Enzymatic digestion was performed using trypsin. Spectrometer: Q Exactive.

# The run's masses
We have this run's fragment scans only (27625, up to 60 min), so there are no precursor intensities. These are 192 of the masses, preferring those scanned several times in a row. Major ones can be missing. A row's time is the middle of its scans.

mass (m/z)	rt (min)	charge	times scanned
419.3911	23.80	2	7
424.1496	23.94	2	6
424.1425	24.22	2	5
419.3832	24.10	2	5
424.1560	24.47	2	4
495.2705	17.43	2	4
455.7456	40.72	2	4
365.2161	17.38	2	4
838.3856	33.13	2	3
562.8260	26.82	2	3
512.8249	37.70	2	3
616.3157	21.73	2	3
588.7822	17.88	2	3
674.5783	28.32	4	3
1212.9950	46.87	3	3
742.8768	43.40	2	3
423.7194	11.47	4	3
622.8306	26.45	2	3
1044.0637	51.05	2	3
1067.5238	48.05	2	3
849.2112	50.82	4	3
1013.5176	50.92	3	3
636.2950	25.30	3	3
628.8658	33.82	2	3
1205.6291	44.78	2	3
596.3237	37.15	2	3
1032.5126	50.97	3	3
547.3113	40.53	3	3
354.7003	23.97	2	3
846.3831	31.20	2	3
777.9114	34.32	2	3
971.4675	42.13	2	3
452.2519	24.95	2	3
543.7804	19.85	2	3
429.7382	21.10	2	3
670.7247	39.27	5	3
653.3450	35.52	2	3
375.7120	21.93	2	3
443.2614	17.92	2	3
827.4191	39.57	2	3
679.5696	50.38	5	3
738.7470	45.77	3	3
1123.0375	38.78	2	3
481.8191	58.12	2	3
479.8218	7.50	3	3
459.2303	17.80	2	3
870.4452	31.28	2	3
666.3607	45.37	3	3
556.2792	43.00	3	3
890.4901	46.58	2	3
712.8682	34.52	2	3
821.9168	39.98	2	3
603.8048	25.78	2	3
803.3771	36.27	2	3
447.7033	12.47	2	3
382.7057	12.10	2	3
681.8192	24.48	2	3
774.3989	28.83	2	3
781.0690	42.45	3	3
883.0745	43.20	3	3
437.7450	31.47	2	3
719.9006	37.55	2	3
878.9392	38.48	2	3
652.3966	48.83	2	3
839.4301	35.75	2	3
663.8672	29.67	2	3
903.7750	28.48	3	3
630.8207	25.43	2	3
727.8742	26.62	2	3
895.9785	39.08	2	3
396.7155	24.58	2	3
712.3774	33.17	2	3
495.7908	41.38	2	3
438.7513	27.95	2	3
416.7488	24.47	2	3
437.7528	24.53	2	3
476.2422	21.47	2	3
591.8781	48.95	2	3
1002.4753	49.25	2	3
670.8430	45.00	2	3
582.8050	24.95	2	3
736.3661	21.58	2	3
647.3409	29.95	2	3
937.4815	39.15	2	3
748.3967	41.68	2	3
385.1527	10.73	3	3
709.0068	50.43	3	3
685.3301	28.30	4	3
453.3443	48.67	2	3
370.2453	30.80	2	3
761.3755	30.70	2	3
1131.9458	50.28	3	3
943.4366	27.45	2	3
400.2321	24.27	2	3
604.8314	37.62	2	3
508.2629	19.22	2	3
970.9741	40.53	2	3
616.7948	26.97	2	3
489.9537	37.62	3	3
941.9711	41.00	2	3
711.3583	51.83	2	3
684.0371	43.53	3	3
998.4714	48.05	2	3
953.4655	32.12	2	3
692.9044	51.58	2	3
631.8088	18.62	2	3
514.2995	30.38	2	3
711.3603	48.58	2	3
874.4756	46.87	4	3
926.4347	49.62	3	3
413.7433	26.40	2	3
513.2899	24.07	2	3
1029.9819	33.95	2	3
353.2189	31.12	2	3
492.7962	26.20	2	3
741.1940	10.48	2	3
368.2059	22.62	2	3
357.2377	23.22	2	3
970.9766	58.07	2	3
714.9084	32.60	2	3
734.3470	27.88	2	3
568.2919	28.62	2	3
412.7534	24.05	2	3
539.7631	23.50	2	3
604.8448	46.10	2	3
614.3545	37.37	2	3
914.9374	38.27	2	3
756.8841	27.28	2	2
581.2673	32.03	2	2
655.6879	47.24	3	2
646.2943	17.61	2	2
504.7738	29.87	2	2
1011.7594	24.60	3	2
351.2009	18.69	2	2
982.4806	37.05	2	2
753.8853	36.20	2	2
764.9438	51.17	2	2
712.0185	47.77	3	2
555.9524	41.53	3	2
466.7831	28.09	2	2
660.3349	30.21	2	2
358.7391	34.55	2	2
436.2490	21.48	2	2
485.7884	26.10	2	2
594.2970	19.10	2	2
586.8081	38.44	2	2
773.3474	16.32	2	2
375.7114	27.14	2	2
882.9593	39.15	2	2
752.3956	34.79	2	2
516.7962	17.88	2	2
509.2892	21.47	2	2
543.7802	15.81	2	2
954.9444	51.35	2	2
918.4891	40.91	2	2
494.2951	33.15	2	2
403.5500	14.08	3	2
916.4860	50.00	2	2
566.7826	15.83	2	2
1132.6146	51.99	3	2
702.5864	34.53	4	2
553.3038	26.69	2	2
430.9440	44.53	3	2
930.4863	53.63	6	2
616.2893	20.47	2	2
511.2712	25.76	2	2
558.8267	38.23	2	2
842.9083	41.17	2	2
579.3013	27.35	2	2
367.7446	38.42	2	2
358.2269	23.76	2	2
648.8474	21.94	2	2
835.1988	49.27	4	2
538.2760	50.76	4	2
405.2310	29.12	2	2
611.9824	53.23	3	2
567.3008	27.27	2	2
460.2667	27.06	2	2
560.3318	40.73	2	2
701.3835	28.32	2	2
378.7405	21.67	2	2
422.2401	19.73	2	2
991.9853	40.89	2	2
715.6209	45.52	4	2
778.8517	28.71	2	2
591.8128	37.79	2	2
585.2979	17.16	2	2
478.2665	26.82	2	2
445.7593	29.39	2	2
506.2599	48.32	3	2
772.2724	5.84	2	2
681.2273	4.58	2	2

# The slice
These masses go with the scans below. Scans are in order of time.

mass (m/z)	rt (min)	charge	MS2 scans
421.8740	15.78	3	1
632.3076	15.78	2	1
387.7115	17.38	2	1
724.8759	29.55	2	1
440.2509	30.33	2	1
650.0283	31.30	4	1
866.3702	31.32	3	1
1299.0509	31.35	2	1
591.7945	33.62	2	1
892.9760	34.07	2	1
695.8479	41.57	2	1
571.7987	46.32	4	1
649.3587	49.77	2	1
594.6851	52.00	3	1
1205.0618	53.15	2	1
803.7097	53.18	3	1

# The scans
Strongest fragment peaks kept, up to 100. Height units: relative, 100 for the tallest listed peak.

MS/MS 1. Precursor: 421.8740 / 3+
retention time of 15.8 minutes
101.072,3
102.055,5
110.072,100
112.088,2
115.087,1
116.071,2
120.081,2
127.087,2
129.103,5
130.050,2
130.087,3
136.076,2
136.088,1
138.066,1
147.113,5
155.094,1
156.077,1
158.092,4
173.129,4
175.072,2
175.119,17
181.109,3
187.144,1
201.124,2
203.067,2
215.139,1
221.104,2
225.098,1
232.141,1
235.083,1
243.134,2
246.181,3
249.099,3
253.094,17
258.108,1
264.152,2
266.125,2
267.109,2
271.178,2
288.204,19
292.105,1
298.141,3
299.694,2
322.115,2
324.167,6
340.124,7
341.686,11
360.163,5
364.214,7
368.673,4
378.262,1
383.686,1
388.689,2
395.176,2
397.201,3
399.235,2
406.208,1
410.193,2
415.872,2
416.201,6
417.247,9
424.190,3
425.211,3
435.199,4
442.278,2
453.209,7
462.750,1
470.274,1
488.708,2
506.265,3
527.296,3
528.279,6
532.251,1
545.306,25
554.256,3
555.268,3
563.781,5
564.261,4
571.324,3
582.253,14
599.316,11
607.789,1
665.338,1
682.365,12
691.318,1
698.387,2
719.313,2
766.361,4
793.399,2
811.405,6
Matches: {"HDSLEHQEIR": "confident"}
What each peak is:
* 175.119 = y1
* 288.204 = y2
* 417.247 = y3
* 545.306 = y4
* 682.365 = y5
* 341.686 = y5^2
* 811.405 = y6
* 406.208 = y6^2
* 462.750 = y7^2
* 506.265 = y8^2
* 563.781 = y9^2
* 253.094 = b2
* 340.124 = b3
* 453.209 = b4
* 582.253 = b5
* 719.313 = b6
* 360.163 = b6^2
* 424.190 = b7^2
* 488.708 = b8^2
* 158.092 = y1-NH3
* 271.178 = y2-NH3
* 399.235 = y3-H2O
* 527.296 = y4-H2O
* 528.279 = y4-NH3
* 264.152 = y4-H2O^2
* 665.338 = y5-NH3
* 793.399 = y6-H2O
* 397.201 = y6-H2O^2
* 555.268 = y9-NH3^2
* 235.083 = b2-H2O
* 322.115 = b3-H2O
* 435.199 = b4-H2O
* 225.098 = a2
* 554.256 = a5
* 691.318 = a6
* 415.872 = p-H2O^3
* 416.201 = p-NH3^3
* 173.129 = int. SL-CO
* 175.072 = int. DS-CO
* 201.124 = int. SL
* 203.067 = int. DS
* 215.139 = int. LE-CO
* 243.134 = int. LE
* 249.099 = int. EH-H2O
* 258.108 = int. QE
* 266.125 = int. HQ
* 267.109 = int. EH
* 101.072 = Q immonium
* 102.055 = E immonium
* 110.072 = H immonium
* 112.088 = R-NH3 immonium

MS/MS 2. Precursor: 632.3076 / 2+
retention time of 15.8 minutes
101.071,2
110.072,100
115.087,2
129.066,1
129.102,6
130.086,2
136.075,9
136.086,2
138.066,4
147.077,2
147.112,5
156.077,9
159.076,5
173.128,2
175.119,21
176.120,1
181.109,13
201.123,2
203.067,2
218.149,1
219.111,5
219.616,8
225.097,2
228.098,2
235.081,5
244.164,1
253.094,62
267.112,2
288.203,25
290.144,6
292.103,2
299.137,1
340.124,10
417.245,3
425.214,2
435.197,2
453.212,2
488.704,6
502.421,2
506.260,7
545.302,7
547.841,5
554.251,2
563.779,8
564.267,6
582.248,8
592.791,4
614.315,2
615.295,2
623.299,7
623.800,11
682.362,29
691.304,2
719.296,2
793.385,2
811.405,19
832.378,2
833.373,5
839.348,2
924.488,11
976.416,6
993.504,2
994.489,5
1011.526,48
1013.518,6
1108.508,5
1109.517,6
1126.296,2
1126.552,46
The same neutral mass as scan 1, in a different charge state and at about the same time. Recurring here: scan 1's y1, y2, y3, y4, y5, y6, y8^2 and y9^2.
Matches: {"HDSLEHQEIR": "confident"}
What each peak is:
* 175.119 = y1
* 288.203 = y2
* 417.245 = y3
* 545.302 = y4
* 682.362 = y5
* 811.405 = y6
* 924.488 = y7
* 1011.526 = y8
* 506.260 = y8^2
* 1126.552 = y9
* 563.779 = y9^2
* 253.094 = b2
* 340.124 = b3
* 453.212 = b4
* 582.248 = b5
* 976.416 = b8
* 488.704 = b8^2
* 793.385 = y6-H2O
* 993.504 = y8-H2O
* 994.489 = y8-NH3
* 1109.517 = y9-NH3
* 235.081 = b2-H2O
* 435.197 = b4-H2O
* 225.097 = a2
* 425.214 = a4
* 623.299 = p-H2O^2
* 623.800 = p-NH3^2
* 173.128 = int. SL-CO
* 201.123 = int. SL
* 203.067 = int. DS
* 101.071 = Q immonium
* 110.072 = H immonium

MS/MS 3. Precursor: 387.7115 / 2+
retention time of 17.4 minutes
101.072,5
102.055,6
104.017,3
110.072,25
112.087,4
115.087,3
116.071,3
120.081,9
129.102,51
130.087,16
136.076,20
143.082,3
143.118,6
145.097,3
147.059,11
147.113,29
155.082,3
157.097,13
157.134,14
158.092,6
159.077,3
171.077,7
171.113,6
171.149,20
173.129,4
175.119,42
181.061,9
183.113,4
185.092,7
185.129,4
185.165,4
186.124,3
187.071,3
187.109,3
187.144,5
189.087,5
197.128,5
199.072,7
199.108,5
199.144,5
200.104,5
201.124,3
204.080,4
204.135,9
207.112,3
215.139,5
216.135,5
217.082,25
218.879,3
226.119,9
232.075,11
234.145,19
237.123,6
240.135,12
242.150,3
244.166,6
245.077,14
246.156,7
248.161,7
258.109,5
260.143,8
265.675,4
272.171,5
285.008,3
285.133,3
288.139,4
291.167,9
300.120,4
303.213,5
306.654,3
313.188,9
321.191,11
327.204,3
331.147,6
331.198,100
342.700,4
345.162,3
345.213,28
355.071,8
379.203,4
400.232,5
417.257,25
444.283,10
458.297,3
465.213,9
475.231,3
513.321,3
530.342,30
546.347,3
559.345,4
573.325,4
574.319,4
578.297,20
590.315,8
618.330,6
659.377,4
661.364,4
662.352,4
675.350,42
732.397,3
Matches: {"VGC[Propionamide]IPSK": "confident"}
What each peak is:
* 147.113 = y1
* 234.145 = y2
* 331.198 = y3
* 444.283 = y4
* 618.330 = y5
* 675.350 = y6
* 157.097 = b2
* 331.147 = b3
* 130.087 = y1-NH3
* 216.135 = y2-H2O
* 313.188 = y3-H2O
* 129.102 = a2
* 379.203 = p-NH3^2
* 345.162 = int. GC[Propionamide]I

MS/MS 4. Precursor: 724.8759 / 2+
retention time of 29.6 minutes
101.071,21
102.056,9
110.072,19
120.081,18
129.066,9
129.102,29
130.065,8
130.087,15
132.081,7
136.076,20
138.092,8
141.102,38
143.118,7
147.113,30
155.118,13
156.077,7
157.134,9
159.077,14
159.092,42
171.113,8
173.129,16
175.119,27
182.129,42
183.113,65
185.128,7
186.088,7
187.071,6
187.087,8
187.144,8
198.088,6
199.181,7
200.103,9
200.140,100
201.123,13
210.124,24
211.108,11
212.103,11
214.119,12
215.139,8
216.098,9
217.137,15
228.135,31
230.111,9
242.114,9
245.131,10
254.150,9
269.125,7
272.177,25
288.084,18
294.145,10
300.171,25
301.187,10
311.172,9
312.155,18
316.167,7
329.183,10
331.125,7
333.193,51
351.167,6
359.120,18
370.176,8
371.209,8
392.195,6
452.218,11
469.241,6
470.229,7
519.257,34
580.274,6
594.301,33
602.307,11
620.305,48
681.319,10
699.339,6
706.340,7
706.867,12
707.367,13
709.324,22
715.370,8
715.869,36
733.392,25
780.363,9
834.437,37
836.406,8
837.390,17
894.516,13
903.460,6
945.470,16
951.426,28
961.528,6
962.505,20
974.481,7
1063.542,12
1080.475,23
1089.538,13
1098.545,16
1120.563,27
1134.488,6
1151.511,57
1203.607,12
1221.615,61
Matches: {"QVTGTQTLTGEWK": "confident"}
What each peak is:
* 147.113 = y1
* 333.193 = y2
* 519.257 = y4
* 620.305 = y5
* 733.392 = y6
* 834.437 = y7
* 962.505 = y8
* 1063.542 = y9
* 1120.563 = y10
* 1221.615 = y11
* 228.135 = b2
* 329.183 = b3
* 129.102 = y1-H2O
* 130.087 = y1-NH3
* 316.167 = y2-NH3
* 945.470 = y8-NH3
* 1203.607 = y11-H2O
* 602.307 = y11-H2O^2
* 210.124 = b2-H2O
* 211.108 = b2-NH3
* 311.172 = b3-H2O
* 312.155 = b3-NH3
* 469.241 = b5-H2O
* 470.229 = b5-NH3
* 699.339 = b7-NH3
* 1098.545 = b11-H2O
* 101.071 = a1
* 200.140 = a2
* 301.187 = a3
* 715.869 = p-H2O^2
* 159.077 = int. TG
* 173.129 = int. VT-CO
* 183.113 = int. VT-H2O
* 187.071 = int. GE
* 187.144 = int. TL-CO
* 201.123 = int. VT
* 215.139 = int. TL
* 102.056 = E immonium
* 159.092 = W immonium

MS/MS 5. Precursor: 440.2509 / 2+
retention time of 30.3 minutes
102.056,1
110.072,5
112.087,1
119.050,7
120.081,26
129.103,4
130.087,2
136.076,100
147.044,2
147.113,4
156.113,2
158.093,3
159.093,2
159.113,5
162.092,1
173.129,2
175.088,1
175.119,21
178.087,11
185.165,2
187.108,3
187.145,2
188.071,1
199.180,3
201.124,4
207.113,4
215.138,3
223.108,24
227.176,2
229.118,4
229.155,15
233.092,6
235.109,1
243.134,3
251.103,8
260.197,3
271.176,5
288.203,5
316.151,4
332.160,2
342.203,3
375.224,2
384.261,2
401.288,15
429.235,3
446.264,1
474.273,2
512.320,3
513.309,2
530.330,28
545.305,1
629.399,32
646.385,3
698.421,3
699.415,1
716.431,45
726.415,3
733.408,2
Matches: {"YSVELIR": "confident"}
What each peak is:
* 175.119 = y1
* 288.203 = y2
* 401.288 = y3
* 530.330 = y4
* 629.399 = y5
* 716.431 = y6
* 251.103 = b2
* 158.093 = y1-NH3
* 271.176 = y2-NH3
* 384.261 = y3-NH3
* 512.320 = y4-H2O
* 698.421 = y6-H2O
* 233.092 = b2-H2O
* 332.160 = b3-H2O
* 223.108 = a2
* 159.113 = int. SV-CO
* 187.108 = int. SV
* 199.180 = int. LI-CO
* 201.124 = int. VE-CO
* 215.138 = int. EL-CO
* 227.176 = int. LI
* 229.118 = int. VE
* 243.134 = int. EL
* 316.151 = int. SVE
* 342.203 = int. VEL
* 429.235 = int. SVEL
* 102.056 = E immonium
* 112.087 = R-NH3 immonium
* 136.076 = Y immonium

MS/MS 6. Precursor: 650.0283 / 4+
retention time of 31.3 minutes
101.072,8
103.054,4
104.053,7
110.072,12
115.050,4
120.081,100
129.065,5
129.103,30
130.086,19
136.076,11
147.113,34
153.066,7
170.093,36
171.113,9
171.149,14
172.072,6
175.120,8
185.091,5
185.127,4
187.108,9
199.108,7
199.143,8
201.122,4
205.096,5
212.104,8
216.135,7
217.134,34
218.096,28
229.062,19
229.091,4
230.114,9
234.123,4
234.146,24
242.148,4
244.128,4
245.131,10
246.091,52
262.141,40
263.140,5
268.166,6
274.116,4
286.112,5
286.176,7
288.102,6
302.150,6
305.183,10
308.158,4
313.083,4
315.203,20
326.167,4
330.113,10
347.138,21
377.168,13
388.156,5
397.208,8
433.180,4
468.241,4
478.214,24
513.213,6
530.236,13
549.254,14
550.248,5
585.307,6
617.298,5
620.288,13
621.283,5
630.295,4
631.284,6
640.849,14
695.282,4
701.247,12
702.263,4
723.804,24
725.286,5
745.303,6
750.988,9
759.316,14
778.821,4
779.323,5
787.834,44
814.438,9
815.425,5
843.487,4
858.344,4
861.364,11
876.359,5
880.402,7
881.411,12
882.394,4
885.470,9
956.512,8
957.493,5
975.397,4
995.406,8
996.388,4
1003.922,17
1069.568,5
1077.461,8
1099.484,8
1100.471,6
Matches: {"NMTPFGGGNFTNTCAATENCGGFASK": "fairly confident"}
What each peak is:
* 147.113 = y1
* 234.146 = y2
* 305.183 = y3
* 787.834 = y16^2
* 861.364 = y17^2
* 1003.922 = y21^2
* 1077.461 = y22^2
* 246.091 = b2
* 347.138 = b3
* 129.103 = y1-H2O
* 130.086 = y1-NH3
* 216.135 = y2-H2O
* 778.821 = y16-H2O^2
* 779.323 = y16-NH3^2
* 229.062 = b2-NH3
* 330.113 = b3-NH3
* 745.303 = b8-NH3
* 218.096 = a2
* 172.072 = int. GGG
* 229.091 = int. GGN
* 244.128 = int. AAT
* 302.150 = int. PFG
* 530.236 = int. PFGGGN
* 104.053 = M immonium
* 120.081 = F immonium

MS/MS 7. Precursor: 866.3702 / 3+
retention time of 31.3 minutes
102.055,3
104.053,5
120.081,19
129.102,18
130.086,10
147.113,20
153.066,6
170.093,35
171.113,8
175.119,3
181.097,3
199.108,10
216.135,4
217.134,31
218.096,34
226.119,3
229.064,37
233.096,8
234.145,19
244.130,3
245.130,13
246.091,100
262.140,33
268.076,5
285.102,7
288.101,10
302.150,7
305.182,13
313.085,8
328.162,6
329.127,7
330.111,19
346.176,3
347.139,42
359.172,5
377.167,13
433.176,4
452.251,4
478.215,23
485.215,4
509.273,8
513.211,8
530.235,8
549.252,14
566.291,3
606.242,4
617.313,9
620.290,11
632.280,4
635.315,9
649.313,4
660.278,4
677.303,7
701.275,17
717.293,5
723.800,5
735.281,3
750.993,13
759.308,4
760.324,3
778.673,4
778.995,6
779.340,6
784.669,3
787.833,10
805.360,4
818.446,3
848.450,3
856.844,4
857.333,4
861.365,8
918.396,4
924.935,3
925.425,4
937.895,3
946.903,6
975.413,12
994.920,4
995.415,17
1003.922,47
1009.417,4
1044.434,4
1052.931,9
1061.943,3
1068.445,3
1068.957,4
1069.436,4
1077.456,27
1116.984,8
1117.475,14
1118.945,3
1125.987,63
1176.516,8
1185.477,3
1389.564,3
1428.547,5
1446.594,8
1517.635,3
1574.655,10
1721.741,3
Same neutral mass as scan 6, at another charge and at about the same time. Recurring here: scan 6's b3, y1, y2, y3, y16^2, y17^2, y21^2 and y22^2.
Matches: {"NMTPFGGGNFTNTCAATENCGGFASK": "confident"}
What each peak is:
* 147.113 = y1
* 234.145 = y2
* 305.182 = y3
* 452.251 = y4
* 509.273 = y5
* 566.291 = y6
* 1574.655 = y16
* 787.833 = y16^2
* 1721.741 = y17
* 861.365 = y17^2
* 918.396 = y18^2
* 946.903 = y19^2
* 975.413 = y20^2
* 1003.922 = y21^2
* 1077.456 = y22^2
* 1125.987 = y23^2
* 750.993 = y23^3
* 1176.516 = y24^2
* 784.669 = y24^3
* 246.091 = b2
* 347.139 = b3
* 129.102 = y1-H2O
* 130.086 = y1-NH3
* 216.135 = y2-H2O
* 937.895 = y19-H2O^2
* 994.920 = y21-H2O^2
* 1068.445 = y22-H2O^2
* 1116.984 = y23-H2O^2
* 1117.475 = y23-NH3^2
* 229.064 = b2-NH3
* 329.127 = b3-H2O
* 330.111 = b3-NH3
* 218.096 = a2
* 171.113 = int. TP-CO
* 181.097 = int. TP-H2O
* 199.108 = int. TP
* 217.134 = int. PF-CO
* 226.119 = int. AAT-H2O
* 233.096 = int. MT
* 244.130 = int. AAT
* 245.130 = int. PF
* 302.150 = int. PFG
* 346.176 = int. TPF
* 359.172 = int. PFGG
* 530.235 = int. PFGGGN
* 102.055 = E immonium
* 104.053 = M immonium
* 120.081 = F immonium

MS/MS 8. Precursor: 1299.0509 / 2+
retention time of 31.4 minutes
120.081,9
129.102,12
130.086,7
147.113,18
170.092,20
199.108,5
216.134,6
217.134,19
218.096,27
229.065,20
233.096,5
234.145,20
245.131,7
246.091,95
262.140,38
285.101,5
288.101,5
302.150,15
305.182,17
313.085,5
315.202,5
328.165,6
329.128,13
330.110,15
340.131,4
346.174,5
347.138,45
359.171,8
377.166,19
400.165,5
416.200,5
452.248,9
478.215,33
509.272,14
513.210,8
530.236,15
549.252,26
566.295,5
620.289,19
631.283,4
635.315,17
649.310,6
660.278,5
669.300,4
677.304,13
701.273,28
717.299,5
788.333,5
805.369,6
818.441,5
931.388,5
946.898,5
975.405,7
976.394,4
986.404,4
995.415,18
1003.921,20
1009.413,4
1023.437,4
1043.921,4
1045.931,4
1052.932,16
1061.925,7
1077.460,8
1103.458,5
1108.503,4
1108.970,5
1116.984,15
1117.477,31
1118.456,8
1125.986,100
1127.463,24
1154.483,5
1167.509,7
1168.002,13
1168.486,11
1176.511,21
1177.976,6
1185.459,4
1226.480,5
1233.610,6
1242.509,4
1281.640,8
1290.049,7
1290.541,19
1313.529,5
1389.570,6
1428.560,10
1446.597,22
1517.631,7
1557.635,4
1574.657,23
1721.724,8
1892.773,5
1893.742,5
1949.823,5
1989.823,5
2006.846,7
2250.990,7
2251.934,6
Same neutral mass as scan 7, at another charge and at about the same time. The peaks in common include that scan's y16, y17, y19^2, y20^2, y21^2, y22^2, y23^2 and y24^2.
Matches: {"NMTPFGGGNFTNTCAATENCGGFASK": "confident"}
What each peak is:
* 147.113 = y1
* 234.145 = y2
* 305.182 = y3
* 452.248 = y4
* 509.272 = y5
* 566.295 = y6
* 669.300 = y7
* 1574.657 = y16
* 1721.724 = y17
* 1892.773 = y19
* 946.898 = y19^2
* 1949.823 = y20
* 975.405 = y20^2
* 2006.846 = y21
* 1003.921 = y21^2
* 1077.460 = y22^2
* 1125.986 = y23^2
* 1176.511 = y24^2
* 246.091 = b2
* 347.138 = b3
* 1023.437 = b10
* 129.102 = y1-H2O
* 130.086 = y1-NH3
* 216.134 = y2-H2O
* 995.415 = y10-H2O
* 1557.635 = y16-NH3
* 1989.823 = y21-NH3
* 1116.984 = y23-H2O^2
* 1117.477 = y23-NH3^2
* 1167.509 = y24-H2O^2
* 1168.002 = y24-NH3^2
* 229.065 = b2-NH3
* 329.128 = b3-H2O
* 330.110 = b3-NH3
* 218.096 = a2
* 1290.049 = p-H2O^2
* 1290.541 = p-NH3^2
* 199.108 = int. TP
* 233.096 = int. MT
* 302.150 = int. PFG
* 328.165 = int. TPF-H2O
* 346.174 = int. TPF
* 359.171 = int. PFGG
* 530.236 = int. PFGGGN
* 120.081 = F immonium

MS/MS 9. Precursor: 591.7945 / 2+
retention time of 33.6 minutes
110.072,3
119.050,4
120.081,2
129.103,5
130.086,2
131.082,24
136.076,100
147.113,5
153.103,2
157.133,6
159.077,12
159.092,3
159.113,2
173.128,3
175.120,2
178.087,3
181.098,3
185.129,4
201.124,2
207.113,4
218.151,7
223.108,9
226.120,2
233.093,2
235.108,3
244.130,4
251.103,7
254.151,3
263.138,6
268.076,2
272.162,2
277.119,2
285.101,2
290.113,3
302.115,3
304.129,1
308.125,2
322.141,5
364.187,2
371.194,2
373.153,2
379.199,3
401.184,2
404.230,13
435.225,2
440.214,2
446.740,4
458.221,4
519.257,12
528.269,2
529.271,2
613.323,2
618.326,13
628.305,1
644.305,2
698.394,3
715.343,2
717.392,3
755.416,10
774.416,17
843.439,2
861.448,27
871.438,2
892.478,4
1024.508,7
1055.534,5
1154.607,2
Matches: none found

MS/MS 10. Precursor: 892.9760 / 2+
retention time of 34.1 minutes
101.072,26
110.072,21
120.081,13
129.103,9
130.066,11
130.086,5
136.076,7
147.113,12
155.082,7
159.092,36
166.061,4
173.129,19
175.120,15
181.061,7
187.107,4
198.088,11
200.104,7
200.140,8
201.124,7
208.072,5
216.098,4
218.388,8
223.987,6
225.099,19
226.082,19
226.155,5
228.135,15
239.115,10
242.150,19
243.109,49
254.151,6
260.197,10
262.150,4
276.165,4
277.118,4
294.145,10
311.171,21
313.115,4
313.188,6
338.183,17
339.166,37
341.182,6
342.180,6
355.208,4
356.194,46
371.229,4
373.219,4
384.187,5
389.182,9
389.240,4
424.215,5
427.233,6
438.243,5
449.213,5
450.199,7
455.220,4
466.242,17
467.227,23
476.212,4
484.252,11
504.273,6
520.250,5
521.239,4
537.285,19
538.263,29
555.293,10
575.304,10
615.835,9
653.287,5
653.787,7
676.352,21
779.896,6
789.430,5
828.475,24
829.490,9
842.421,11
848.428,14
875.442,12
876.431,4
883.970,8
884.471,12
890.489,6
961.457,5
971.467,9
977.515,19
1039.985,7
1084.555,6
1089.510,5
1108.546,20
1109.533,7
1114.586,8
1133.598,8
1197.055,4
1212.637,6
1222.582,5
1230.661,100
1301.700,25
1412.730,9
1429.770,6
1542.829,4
Matches: {"QNLQAPGVSTITADEIK": "confident"}
What each peak is:
* 147.113 = y1
* 260.197 = y2
* 389.240 = y3
* 575.304 = y5
* 676.352 = y6
* 789.430 = y7
* 890.489 = y8
* 977.515 = y9
* 1133.598 = y11
* 1230.661 = y12
* 615.835 = y12^2
* 1301.700 = y13
* 1542.829 = y15
* 243.109 = b2
* 356.194 = b3
* 484.252 = b4
* 555.293 = b5
* 129.103 = y1-H2O
* 130.086 = y1-NH3
* 371.229 = y3-H2O
* 1212.637 = y12-H2O
* 1412.730 = y14-NH3
* 225.099 = b2-H2O
* 226.082 = b2-NH3
* 338.183 = b3-H2O
* 339.166 = b3-NH3
* 466.242 = b4-H2O
* 467.227 = b4-NH3
* 538.263 = b5-NH3
* 101.072 = a1
* 883.970 = p-H2O^2
* 155.082 = int. PG
* 187.107 = int. VS
* 200.104 = int. QA
* 200.140 = int. NL-CO
* 228.135 = int. NL
* 242.150 = int. LQ
* 254.151 = int. PGV
* 313.188 = int. LQA
* 341.182 = int. PGVS
* 427.233 = int. NLQA
* 884.471 = p-H2O^2 M+1

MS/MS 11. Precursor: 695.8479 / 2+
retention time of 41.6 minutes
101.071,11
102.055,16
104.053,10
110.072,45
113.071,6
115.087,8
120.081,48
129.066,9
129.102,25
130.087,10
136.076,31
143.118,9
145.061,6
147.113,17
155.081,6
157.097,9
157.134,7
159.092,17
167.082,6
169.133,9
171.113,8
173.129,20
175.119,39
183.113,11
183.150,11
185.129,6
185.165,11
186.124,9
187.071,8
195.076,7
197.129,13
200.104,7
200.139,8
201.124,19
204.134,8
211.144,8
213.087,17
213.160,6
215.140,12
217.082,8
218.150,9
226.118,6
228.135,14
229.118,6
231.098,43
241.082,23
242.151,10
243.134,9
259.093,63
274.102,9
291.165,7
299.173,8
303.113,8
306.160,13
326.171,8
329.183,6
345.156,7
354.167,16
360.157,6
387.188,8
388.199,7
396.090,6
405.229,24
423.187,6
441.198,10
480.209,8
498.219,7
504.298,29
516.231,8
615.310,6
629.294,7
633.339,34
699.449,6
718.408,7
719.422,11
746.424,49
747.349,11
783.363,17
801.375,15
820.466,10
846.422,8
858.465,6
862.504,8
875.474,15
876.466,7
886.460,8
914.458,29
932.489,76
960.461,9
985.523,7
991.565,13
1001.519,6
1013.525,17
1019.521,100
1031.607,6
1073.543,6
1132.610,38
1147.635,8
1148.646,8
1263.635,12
Matches: {"EELSGELEVVMR": "confident"}
What each peak is:
* 175.119 = y1
* 306.160 = y2
* 405.229 = y3
* 504.298 = y4
* 633.339 = y5
* 746.424 = y6
* 875.474 = y7
* 932.489 = y8
* 1019.521 = y9
* 1132.610 = y10
* 259.093 = b2
* 516.231 = b5
* 388.199 = y3-NH3
* 1001.519 = y9-H2O
* 241.082 = b2-H2O
* 354.167 = b3-H2O
* 441.198 = b4-H2O
* 498.219 = b5-H2O
* 102.055 = a1
* 231.098 = a2
* 145.061 = int. SG
* 173.129 = int. LS-CO
* 183.113 = int. LS-H2O
* 187.071 = int. GE
* 201.124 = int. LS
* 215.140 = int. EL-CO
* 229.118 = int. EV
* 243.134 = int. EL
* 274.102 = int. SGE
* 387.188 = int. ELSG
* 104.053 = M immonium

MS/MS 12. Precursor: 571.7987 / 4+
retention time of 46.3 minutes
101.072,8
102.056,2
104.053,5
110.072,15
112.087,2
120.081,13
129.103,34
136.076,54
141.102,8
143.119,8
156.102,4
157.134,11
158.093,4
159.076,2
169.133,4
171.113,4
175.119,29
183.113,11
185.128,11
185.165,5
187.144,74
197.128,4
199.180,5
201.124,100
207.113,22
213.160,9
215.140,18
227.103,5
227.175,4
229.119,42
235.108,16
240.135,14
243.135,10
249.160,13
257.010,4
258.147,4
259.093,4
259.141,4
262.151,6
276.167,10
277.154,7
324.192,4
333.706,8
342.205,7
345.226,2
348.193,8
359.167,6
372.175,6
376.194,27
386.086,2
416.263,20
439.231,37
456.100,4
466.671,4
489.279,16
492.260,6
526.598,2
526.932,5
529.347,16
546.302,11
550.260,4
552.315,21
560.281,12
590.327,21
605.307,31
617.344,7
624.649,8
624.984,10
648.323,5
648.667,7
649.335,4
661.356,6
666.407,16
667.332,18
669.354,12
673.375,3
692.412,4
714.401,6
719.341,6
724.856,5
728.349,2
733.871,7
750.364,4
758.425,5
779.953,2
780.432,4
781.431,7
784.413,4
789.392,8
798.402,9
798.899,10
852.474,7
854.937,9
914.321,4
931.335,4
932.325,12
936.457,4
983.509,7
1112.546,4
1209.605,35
Matches: {"DLIAYLEEKPEMADHLAAVR": "confident"}
What each peak is:
* 175.119 = y1
* 345.226 = y3
* 416.263 = y4
* 529.347 = y5
* 666.407 = y6
* 333.706 = y6^2
* 781.431 = y7
* 852.474 = y8
* 983.509 = y9
* 492.260 = y9^2
* 1112.546 = y10
* 1209.605 = y11
* 605.307 = y11^2
* 669.354 = y12^2
* 733.871 = y13^2
* 798.402 = y14^2
* 854.937 = y15^2
* 624.649 = y16^3
* 648.323 = y17^3
* 229.119 = b2
* 342.205 = b3
* 158.093 = y1-NH3
* 789.392 = y14-H2O^2
* 324.192 = b3-H2O
* 201.124 = a2
* 143.119 = int. AV-CO
* 157.134 = int. IA-CO
* 171.113 = int. AV
* 185.128 = int. IA
* 199.180 = int. LI-CO
* 207.113 = int. AY-CO
* 215.140 = int. LE-CO
* 227.103 = int. PE
* 227.175 = int. LI
* 235.108 = int. AY
* 240.135 = int. EK-H2O
* 243.135 = int. LE
* 249.160 = int. YL-CO
* 258.147 = int. EK
* 259.093 = int. EE
* 277.154 = int. YL
* 348.193 = int. IAY
* 372.175 = int. LEE
* 102.056 = E immonium
* 104.053 = M immonium
* 110.072 = H immonium
* 112.087 = R-NH3 immonium
* 136.076 = Y immonium
* 624.984 = y16^3 M+1
* 798.899 = y14^2 M+1

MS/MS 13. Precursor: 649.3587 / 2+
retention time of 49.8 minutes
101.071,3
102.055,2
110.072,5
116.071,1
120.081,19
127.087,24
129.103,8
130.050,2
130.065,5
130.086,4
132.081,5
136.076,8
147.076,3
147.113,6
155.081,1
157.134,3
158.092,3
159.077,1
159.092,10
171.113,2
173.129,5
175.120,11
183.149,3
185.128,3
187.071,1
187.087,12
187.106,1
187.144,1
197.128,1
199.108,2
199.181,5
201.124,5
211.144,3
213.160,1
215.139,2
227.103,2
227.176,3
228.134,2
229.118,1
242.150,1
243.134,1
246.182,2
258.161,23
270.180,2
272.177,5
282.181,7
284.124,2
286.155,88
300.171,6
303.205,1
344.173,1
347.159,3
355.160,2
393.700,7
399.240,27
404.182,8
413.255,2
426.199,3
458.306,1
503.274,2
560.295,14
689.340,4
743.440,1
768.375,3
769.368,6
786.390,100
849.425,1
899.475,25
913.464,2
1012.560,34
Matches: {"VWLLPEGAAWR": "confident"}
What each peak is:
* 175.120 = y1
* 503.274 = y4
* 560.295 = y5
* 689.340 = y6
* 786.390 = y7
* 393.700 = y7^2
* 899.475 = y8
* 1012.560 = y9
* 286.155 = b2
* 399.240 = b3
* 158.092 = y1-NH3
* 344.173 = y2-NH3
* 768.375 = y7-H2O
* 769.368 = y7-NH3
* 258.161 = a2
* 159.077 = int. EG-CO
* 183.149 = int. LP-CO
* 187.071 = int. EG
* 199.108 = int. PE-CO
* 199.181 = int. LL-CO
* 211.144 = int. LP
* 227.103 = int. PE
* 227.176 = int. LL
* 272.177 = int. WL-CO
* 284.124 = int. PEG
* 300.171 = int. WL
* 355.160 = int. PEGA
* 413.255 = int. WLL
* 426.199 = int. PEGAA
* 102.055 = E immonium
* 159.092 = W immonium

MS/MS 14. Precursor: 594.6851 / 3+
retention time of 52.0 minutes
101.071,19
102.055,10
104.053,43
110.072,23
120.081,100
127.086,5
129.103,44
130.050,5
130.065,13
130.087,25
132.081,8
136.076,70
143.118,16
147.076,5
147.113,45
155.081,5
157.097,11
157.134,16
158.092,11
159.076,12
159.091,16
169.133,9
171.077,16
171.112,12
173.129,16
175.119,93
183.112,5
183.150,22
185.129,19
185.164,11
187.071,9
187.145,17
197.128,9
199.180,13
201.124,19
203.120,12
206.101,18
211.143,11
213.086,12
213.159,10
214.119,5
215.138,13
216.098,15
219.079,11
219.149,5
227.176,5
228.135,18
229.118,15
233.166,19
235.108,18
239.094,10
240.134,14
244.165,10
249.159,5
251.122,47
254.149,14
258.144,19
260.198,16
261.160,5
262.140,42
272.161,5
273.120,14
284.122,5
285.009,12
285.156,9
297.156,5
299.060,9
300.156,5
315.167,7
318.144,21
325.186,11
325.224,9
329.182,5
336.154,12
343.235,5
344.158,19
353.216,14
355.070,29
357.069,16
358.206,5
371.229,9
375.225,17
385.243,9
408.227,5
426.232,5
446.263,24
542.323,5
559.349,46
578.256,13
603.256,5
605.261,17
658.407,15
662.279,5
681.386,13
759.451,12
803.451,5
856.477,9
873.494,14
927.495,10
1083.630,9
Matches: {"VGTLINTPLNTVIALDK": "confident"}
What each peak is:
* 147.113 = y1
* 262.140 = y2
* 375.225 = y3
* 446.263 = y4
* 559.349 = y5
* 658.407 = y6
* 759.451 = y7
* 873.494 = y8
* 1083.630 = y10
* 542.323 = y10^2
* 157.097 = b2
* 258.144 = b3
* 371.229 = b4
* 130.087 = y1-NH3
* 856.477 = y8-NH3
* 240.134 = b3-H2O
* 353.216 = b4-H2O
* 681.386 = b7-H2O
* 129.103 = a2
* 343.235 = a4
* 254.149 = int. GTL-H2O
* 272.161 = int. GTL
* 297.156 = int. NTV-H2O
* 300.156 = int. ALD
* 315.167 = int. NTV
* 325.186 = int. PLN
* 329.182 = int. INT
* 385.243 = int. GTLI
* 426.232 = int. INTP

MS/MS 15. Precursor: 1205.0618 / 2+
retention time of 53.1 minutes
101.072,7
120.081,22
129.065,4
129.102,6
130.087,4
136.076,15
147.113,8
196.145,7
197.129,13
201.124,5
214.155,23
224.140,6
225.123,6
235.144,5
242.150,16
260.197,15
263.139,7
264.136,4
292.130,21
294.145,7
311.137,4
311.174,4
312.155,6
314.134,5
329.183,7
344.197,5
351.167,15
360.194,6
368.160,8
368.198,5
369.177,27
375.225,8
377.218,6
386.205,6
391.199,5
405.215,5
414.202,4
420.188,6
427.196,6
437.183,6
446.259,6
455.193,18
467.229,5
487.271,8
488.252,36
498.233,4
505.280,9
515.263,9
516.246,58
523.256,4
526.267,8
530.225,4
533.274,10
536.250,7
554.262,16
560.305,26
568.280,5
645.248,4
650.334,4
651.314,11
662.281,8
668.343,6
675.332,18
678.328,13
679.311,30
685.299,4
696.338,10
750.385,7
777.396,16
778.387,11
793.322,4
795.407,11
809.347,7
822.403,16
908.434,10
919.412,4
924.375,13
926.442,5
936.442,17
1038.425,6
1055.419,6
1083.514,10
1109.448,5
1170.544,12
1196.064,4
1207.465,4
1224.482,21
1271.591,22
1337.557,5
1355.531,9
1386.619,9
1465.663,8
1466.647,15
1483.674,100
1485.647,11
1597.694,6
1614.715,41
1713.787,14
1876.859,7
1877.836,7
Matches: {"QLSGFYVMPDTSFNFDNADLK": "confident"}
What each peak is:
* 147.113 = y1
* 260.197 = y2
* 375.225 = y3
* 446.259 = y4
* 560.305 = y5
* 675.332 = y6
* 822.403 = y7
* 936.442 = y8
* 1083.514 = y9
* 1170.544 = y10
* 1271.591 = y11
* 1386.619 = y12
* 1483.674 = y13
* 1614.715 = y14
* 1713.787 = y15
* 1876.859 = y16
* 242.150 = b2
* 329.183 = b3
* 386.205 = b4
* 533.274 = b5
* 696.338 = b6
* 795.407 = b7
* 926.442 = b8
* 129.102 = y1-H2O
* 130.087 = y1-NH3
* 919.412 = y8-NH3
* 685.299 = y12-NH3^2
* 1465.663 = y13-H2O
* 1466.647 = y13-NH3
* 1597.694 = y14-NH3
* 224.140 = b2-H2O
* 225.123 = b2-NH3
* 311.174 = b3-H2O
* 312.155 = b3-NH3
* 368.198 = b4-H2O
* 369.177 = b4-NH3
* 515.263 = b5-H2O
* 516.246 = b5-NH3
* 678.328 = b6-H2O
* 679.311 = b6-NH3
* 777.396 = b7-H2O
* 778.387 = b7-NH3
* 908.434 = b8-H2O
* 101.072 = a1
* 214.155 = a2
* 505.280 = a5
* 668.343 = a6
* 1196.064 = p-H2O^2
* 201.124 = int. LS
* 235.144 = int. YV-CO
* 263.139 = int. YV
* 292.130 = int. SGF
* 311.137 = int. FY
* 314.134 = int. PDT
* 368.160 = int. GFY
* 405.215 = int. LSGF
* 414.202 = int. NADL
* 455.193 = int. SGFY
* 467.229 = int. GFYV
* 662.281 = int. PDTSFN
* 120.081 = F immonium
* 136.076 = Y immonium

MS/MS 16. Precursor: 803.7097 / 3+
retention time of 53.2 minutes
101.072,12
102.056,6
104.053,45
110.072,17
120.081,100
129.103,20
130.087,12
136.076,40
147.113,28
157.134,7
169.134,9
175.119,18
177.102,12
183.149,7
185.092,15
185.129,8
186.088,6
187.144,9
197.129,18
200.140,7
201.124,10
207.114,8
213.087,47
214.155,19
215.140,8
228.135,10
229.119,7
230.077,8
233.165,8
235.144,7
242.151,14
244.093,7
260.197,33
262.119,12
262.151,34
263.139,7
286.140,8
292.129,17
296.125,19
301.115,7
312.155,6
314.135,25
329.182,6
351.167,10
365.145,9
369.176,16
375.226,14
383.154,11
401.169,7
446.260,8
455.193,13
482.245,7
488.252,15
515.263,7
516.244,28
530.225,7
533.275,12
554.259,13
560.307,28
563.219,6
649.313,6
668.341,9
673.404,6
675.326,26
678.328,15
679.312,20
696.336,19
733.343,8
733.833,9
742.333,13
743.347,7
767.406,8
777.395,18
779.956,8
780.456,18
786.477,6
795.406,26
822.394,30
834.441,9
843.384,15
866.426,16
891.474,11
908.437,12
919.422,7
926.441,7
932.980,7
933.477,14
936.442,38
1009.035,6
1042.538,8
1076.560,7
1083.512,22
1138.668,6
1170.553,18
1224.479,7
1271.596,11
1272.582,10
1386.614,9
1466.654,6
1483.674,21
The same neutral mass as scan 15, in a different charge state and at about the same time. Recurring here: scan 15's y6, y7, y8, y9, y10, y11, y12 and y13.
Matches: {"QLSGFYVMPDTSFNFDNADLK": "confident"}
What each peak is:
* 147.113 = y1
* 260.197 = y2
* 375.226 = y3
* 446.260 = y4
* 560.307 = y5
* 675.326 = y6
* 822.394 = y7
* 936.442 = y8
* 1083.512 = y9
* 1170.553 = y10
* 1271.596 = y11
* 1386.614 = y12
* 1483.674 = y13
* 742.333 = y13^2
* 242.151 = b2
* 329.182 = b3
* 533.275 = b5
* 696.336 = b6
* 795.406 = b7
* 926.441 = b8
* 129.103 = y1-H2O
* 130.087 = y1-NH3
* 919.422 = y8-NH3
* 1466.654 = y13-NH3
* 733.343 = y13-H2O^2
* 733.833 = y13-NH3^2
* 312.155 = b3-NH3
* 369.176 = b4-NH3
* 515.263 = b5-H2O
* 516.244 = b5-NH3
* 678.328 = b6-H2O
* 679.312 = b6-NH3
* 777.395 = b7-H2O
* 908.437 = b8-H2O
* 101.072 = a1
* 214.155 = a2
* 668.341 = a6
* 767.406 = a7
* 185.092 = int. PD-CO
* 186.088 = int. NA
* 201.124 = int. LS
* 213.087 = int. PD
* 229.119 = int. DL
* 230.077 = int. DN
* 235.144 = int. YV-CO
* 262.119 = int. FN
* 263.139 = int. YV
* 292.129 = int. SGF
* 296.125 = int. PDT-H2O
* 301.115 = int. DNA
* 314.135 = int. PDT
* 401.169 = int. PDTS
* 455.193 = int. SGFY
* 104.053 = M immonium
* 120.081 = F immonium
* 136.076 = Y immonium

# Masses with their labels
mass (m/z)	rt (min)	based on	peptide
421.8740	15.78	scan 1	HDSLEHQEIR
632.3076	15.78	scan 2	HDSLEHQEIR
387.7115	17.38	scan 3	VGC[Propionamide]IPSK
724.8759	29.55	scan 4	QVTGTQTLTGEWK
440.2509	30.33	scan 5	YSVELIR
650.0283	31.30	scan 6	NMTPFGGGNFTNTCAATENCGGFASK
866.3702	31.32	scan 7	NMTPFGGGNFTNTCAATENCGGFASK
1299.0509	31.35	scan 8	NMTPFGGGNFTNTCAATENCGGFASK
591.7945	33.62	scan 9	unassigned
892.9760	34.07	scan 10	QNLQAPGVSTITADEIK
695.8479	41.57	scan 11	EELSGELEVVMR
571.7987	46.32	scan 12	DLIAYLEEKPEMADHLAAVR
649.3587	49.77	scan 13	VWLLPEGAAWR
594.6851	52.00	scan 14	VGTLINTPLNTVIALDK
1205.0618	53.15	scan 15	QLSGFYVMPDTSFNFDNADLK
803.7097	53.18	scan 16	QLSGFYVMPDTSFNFDNADLK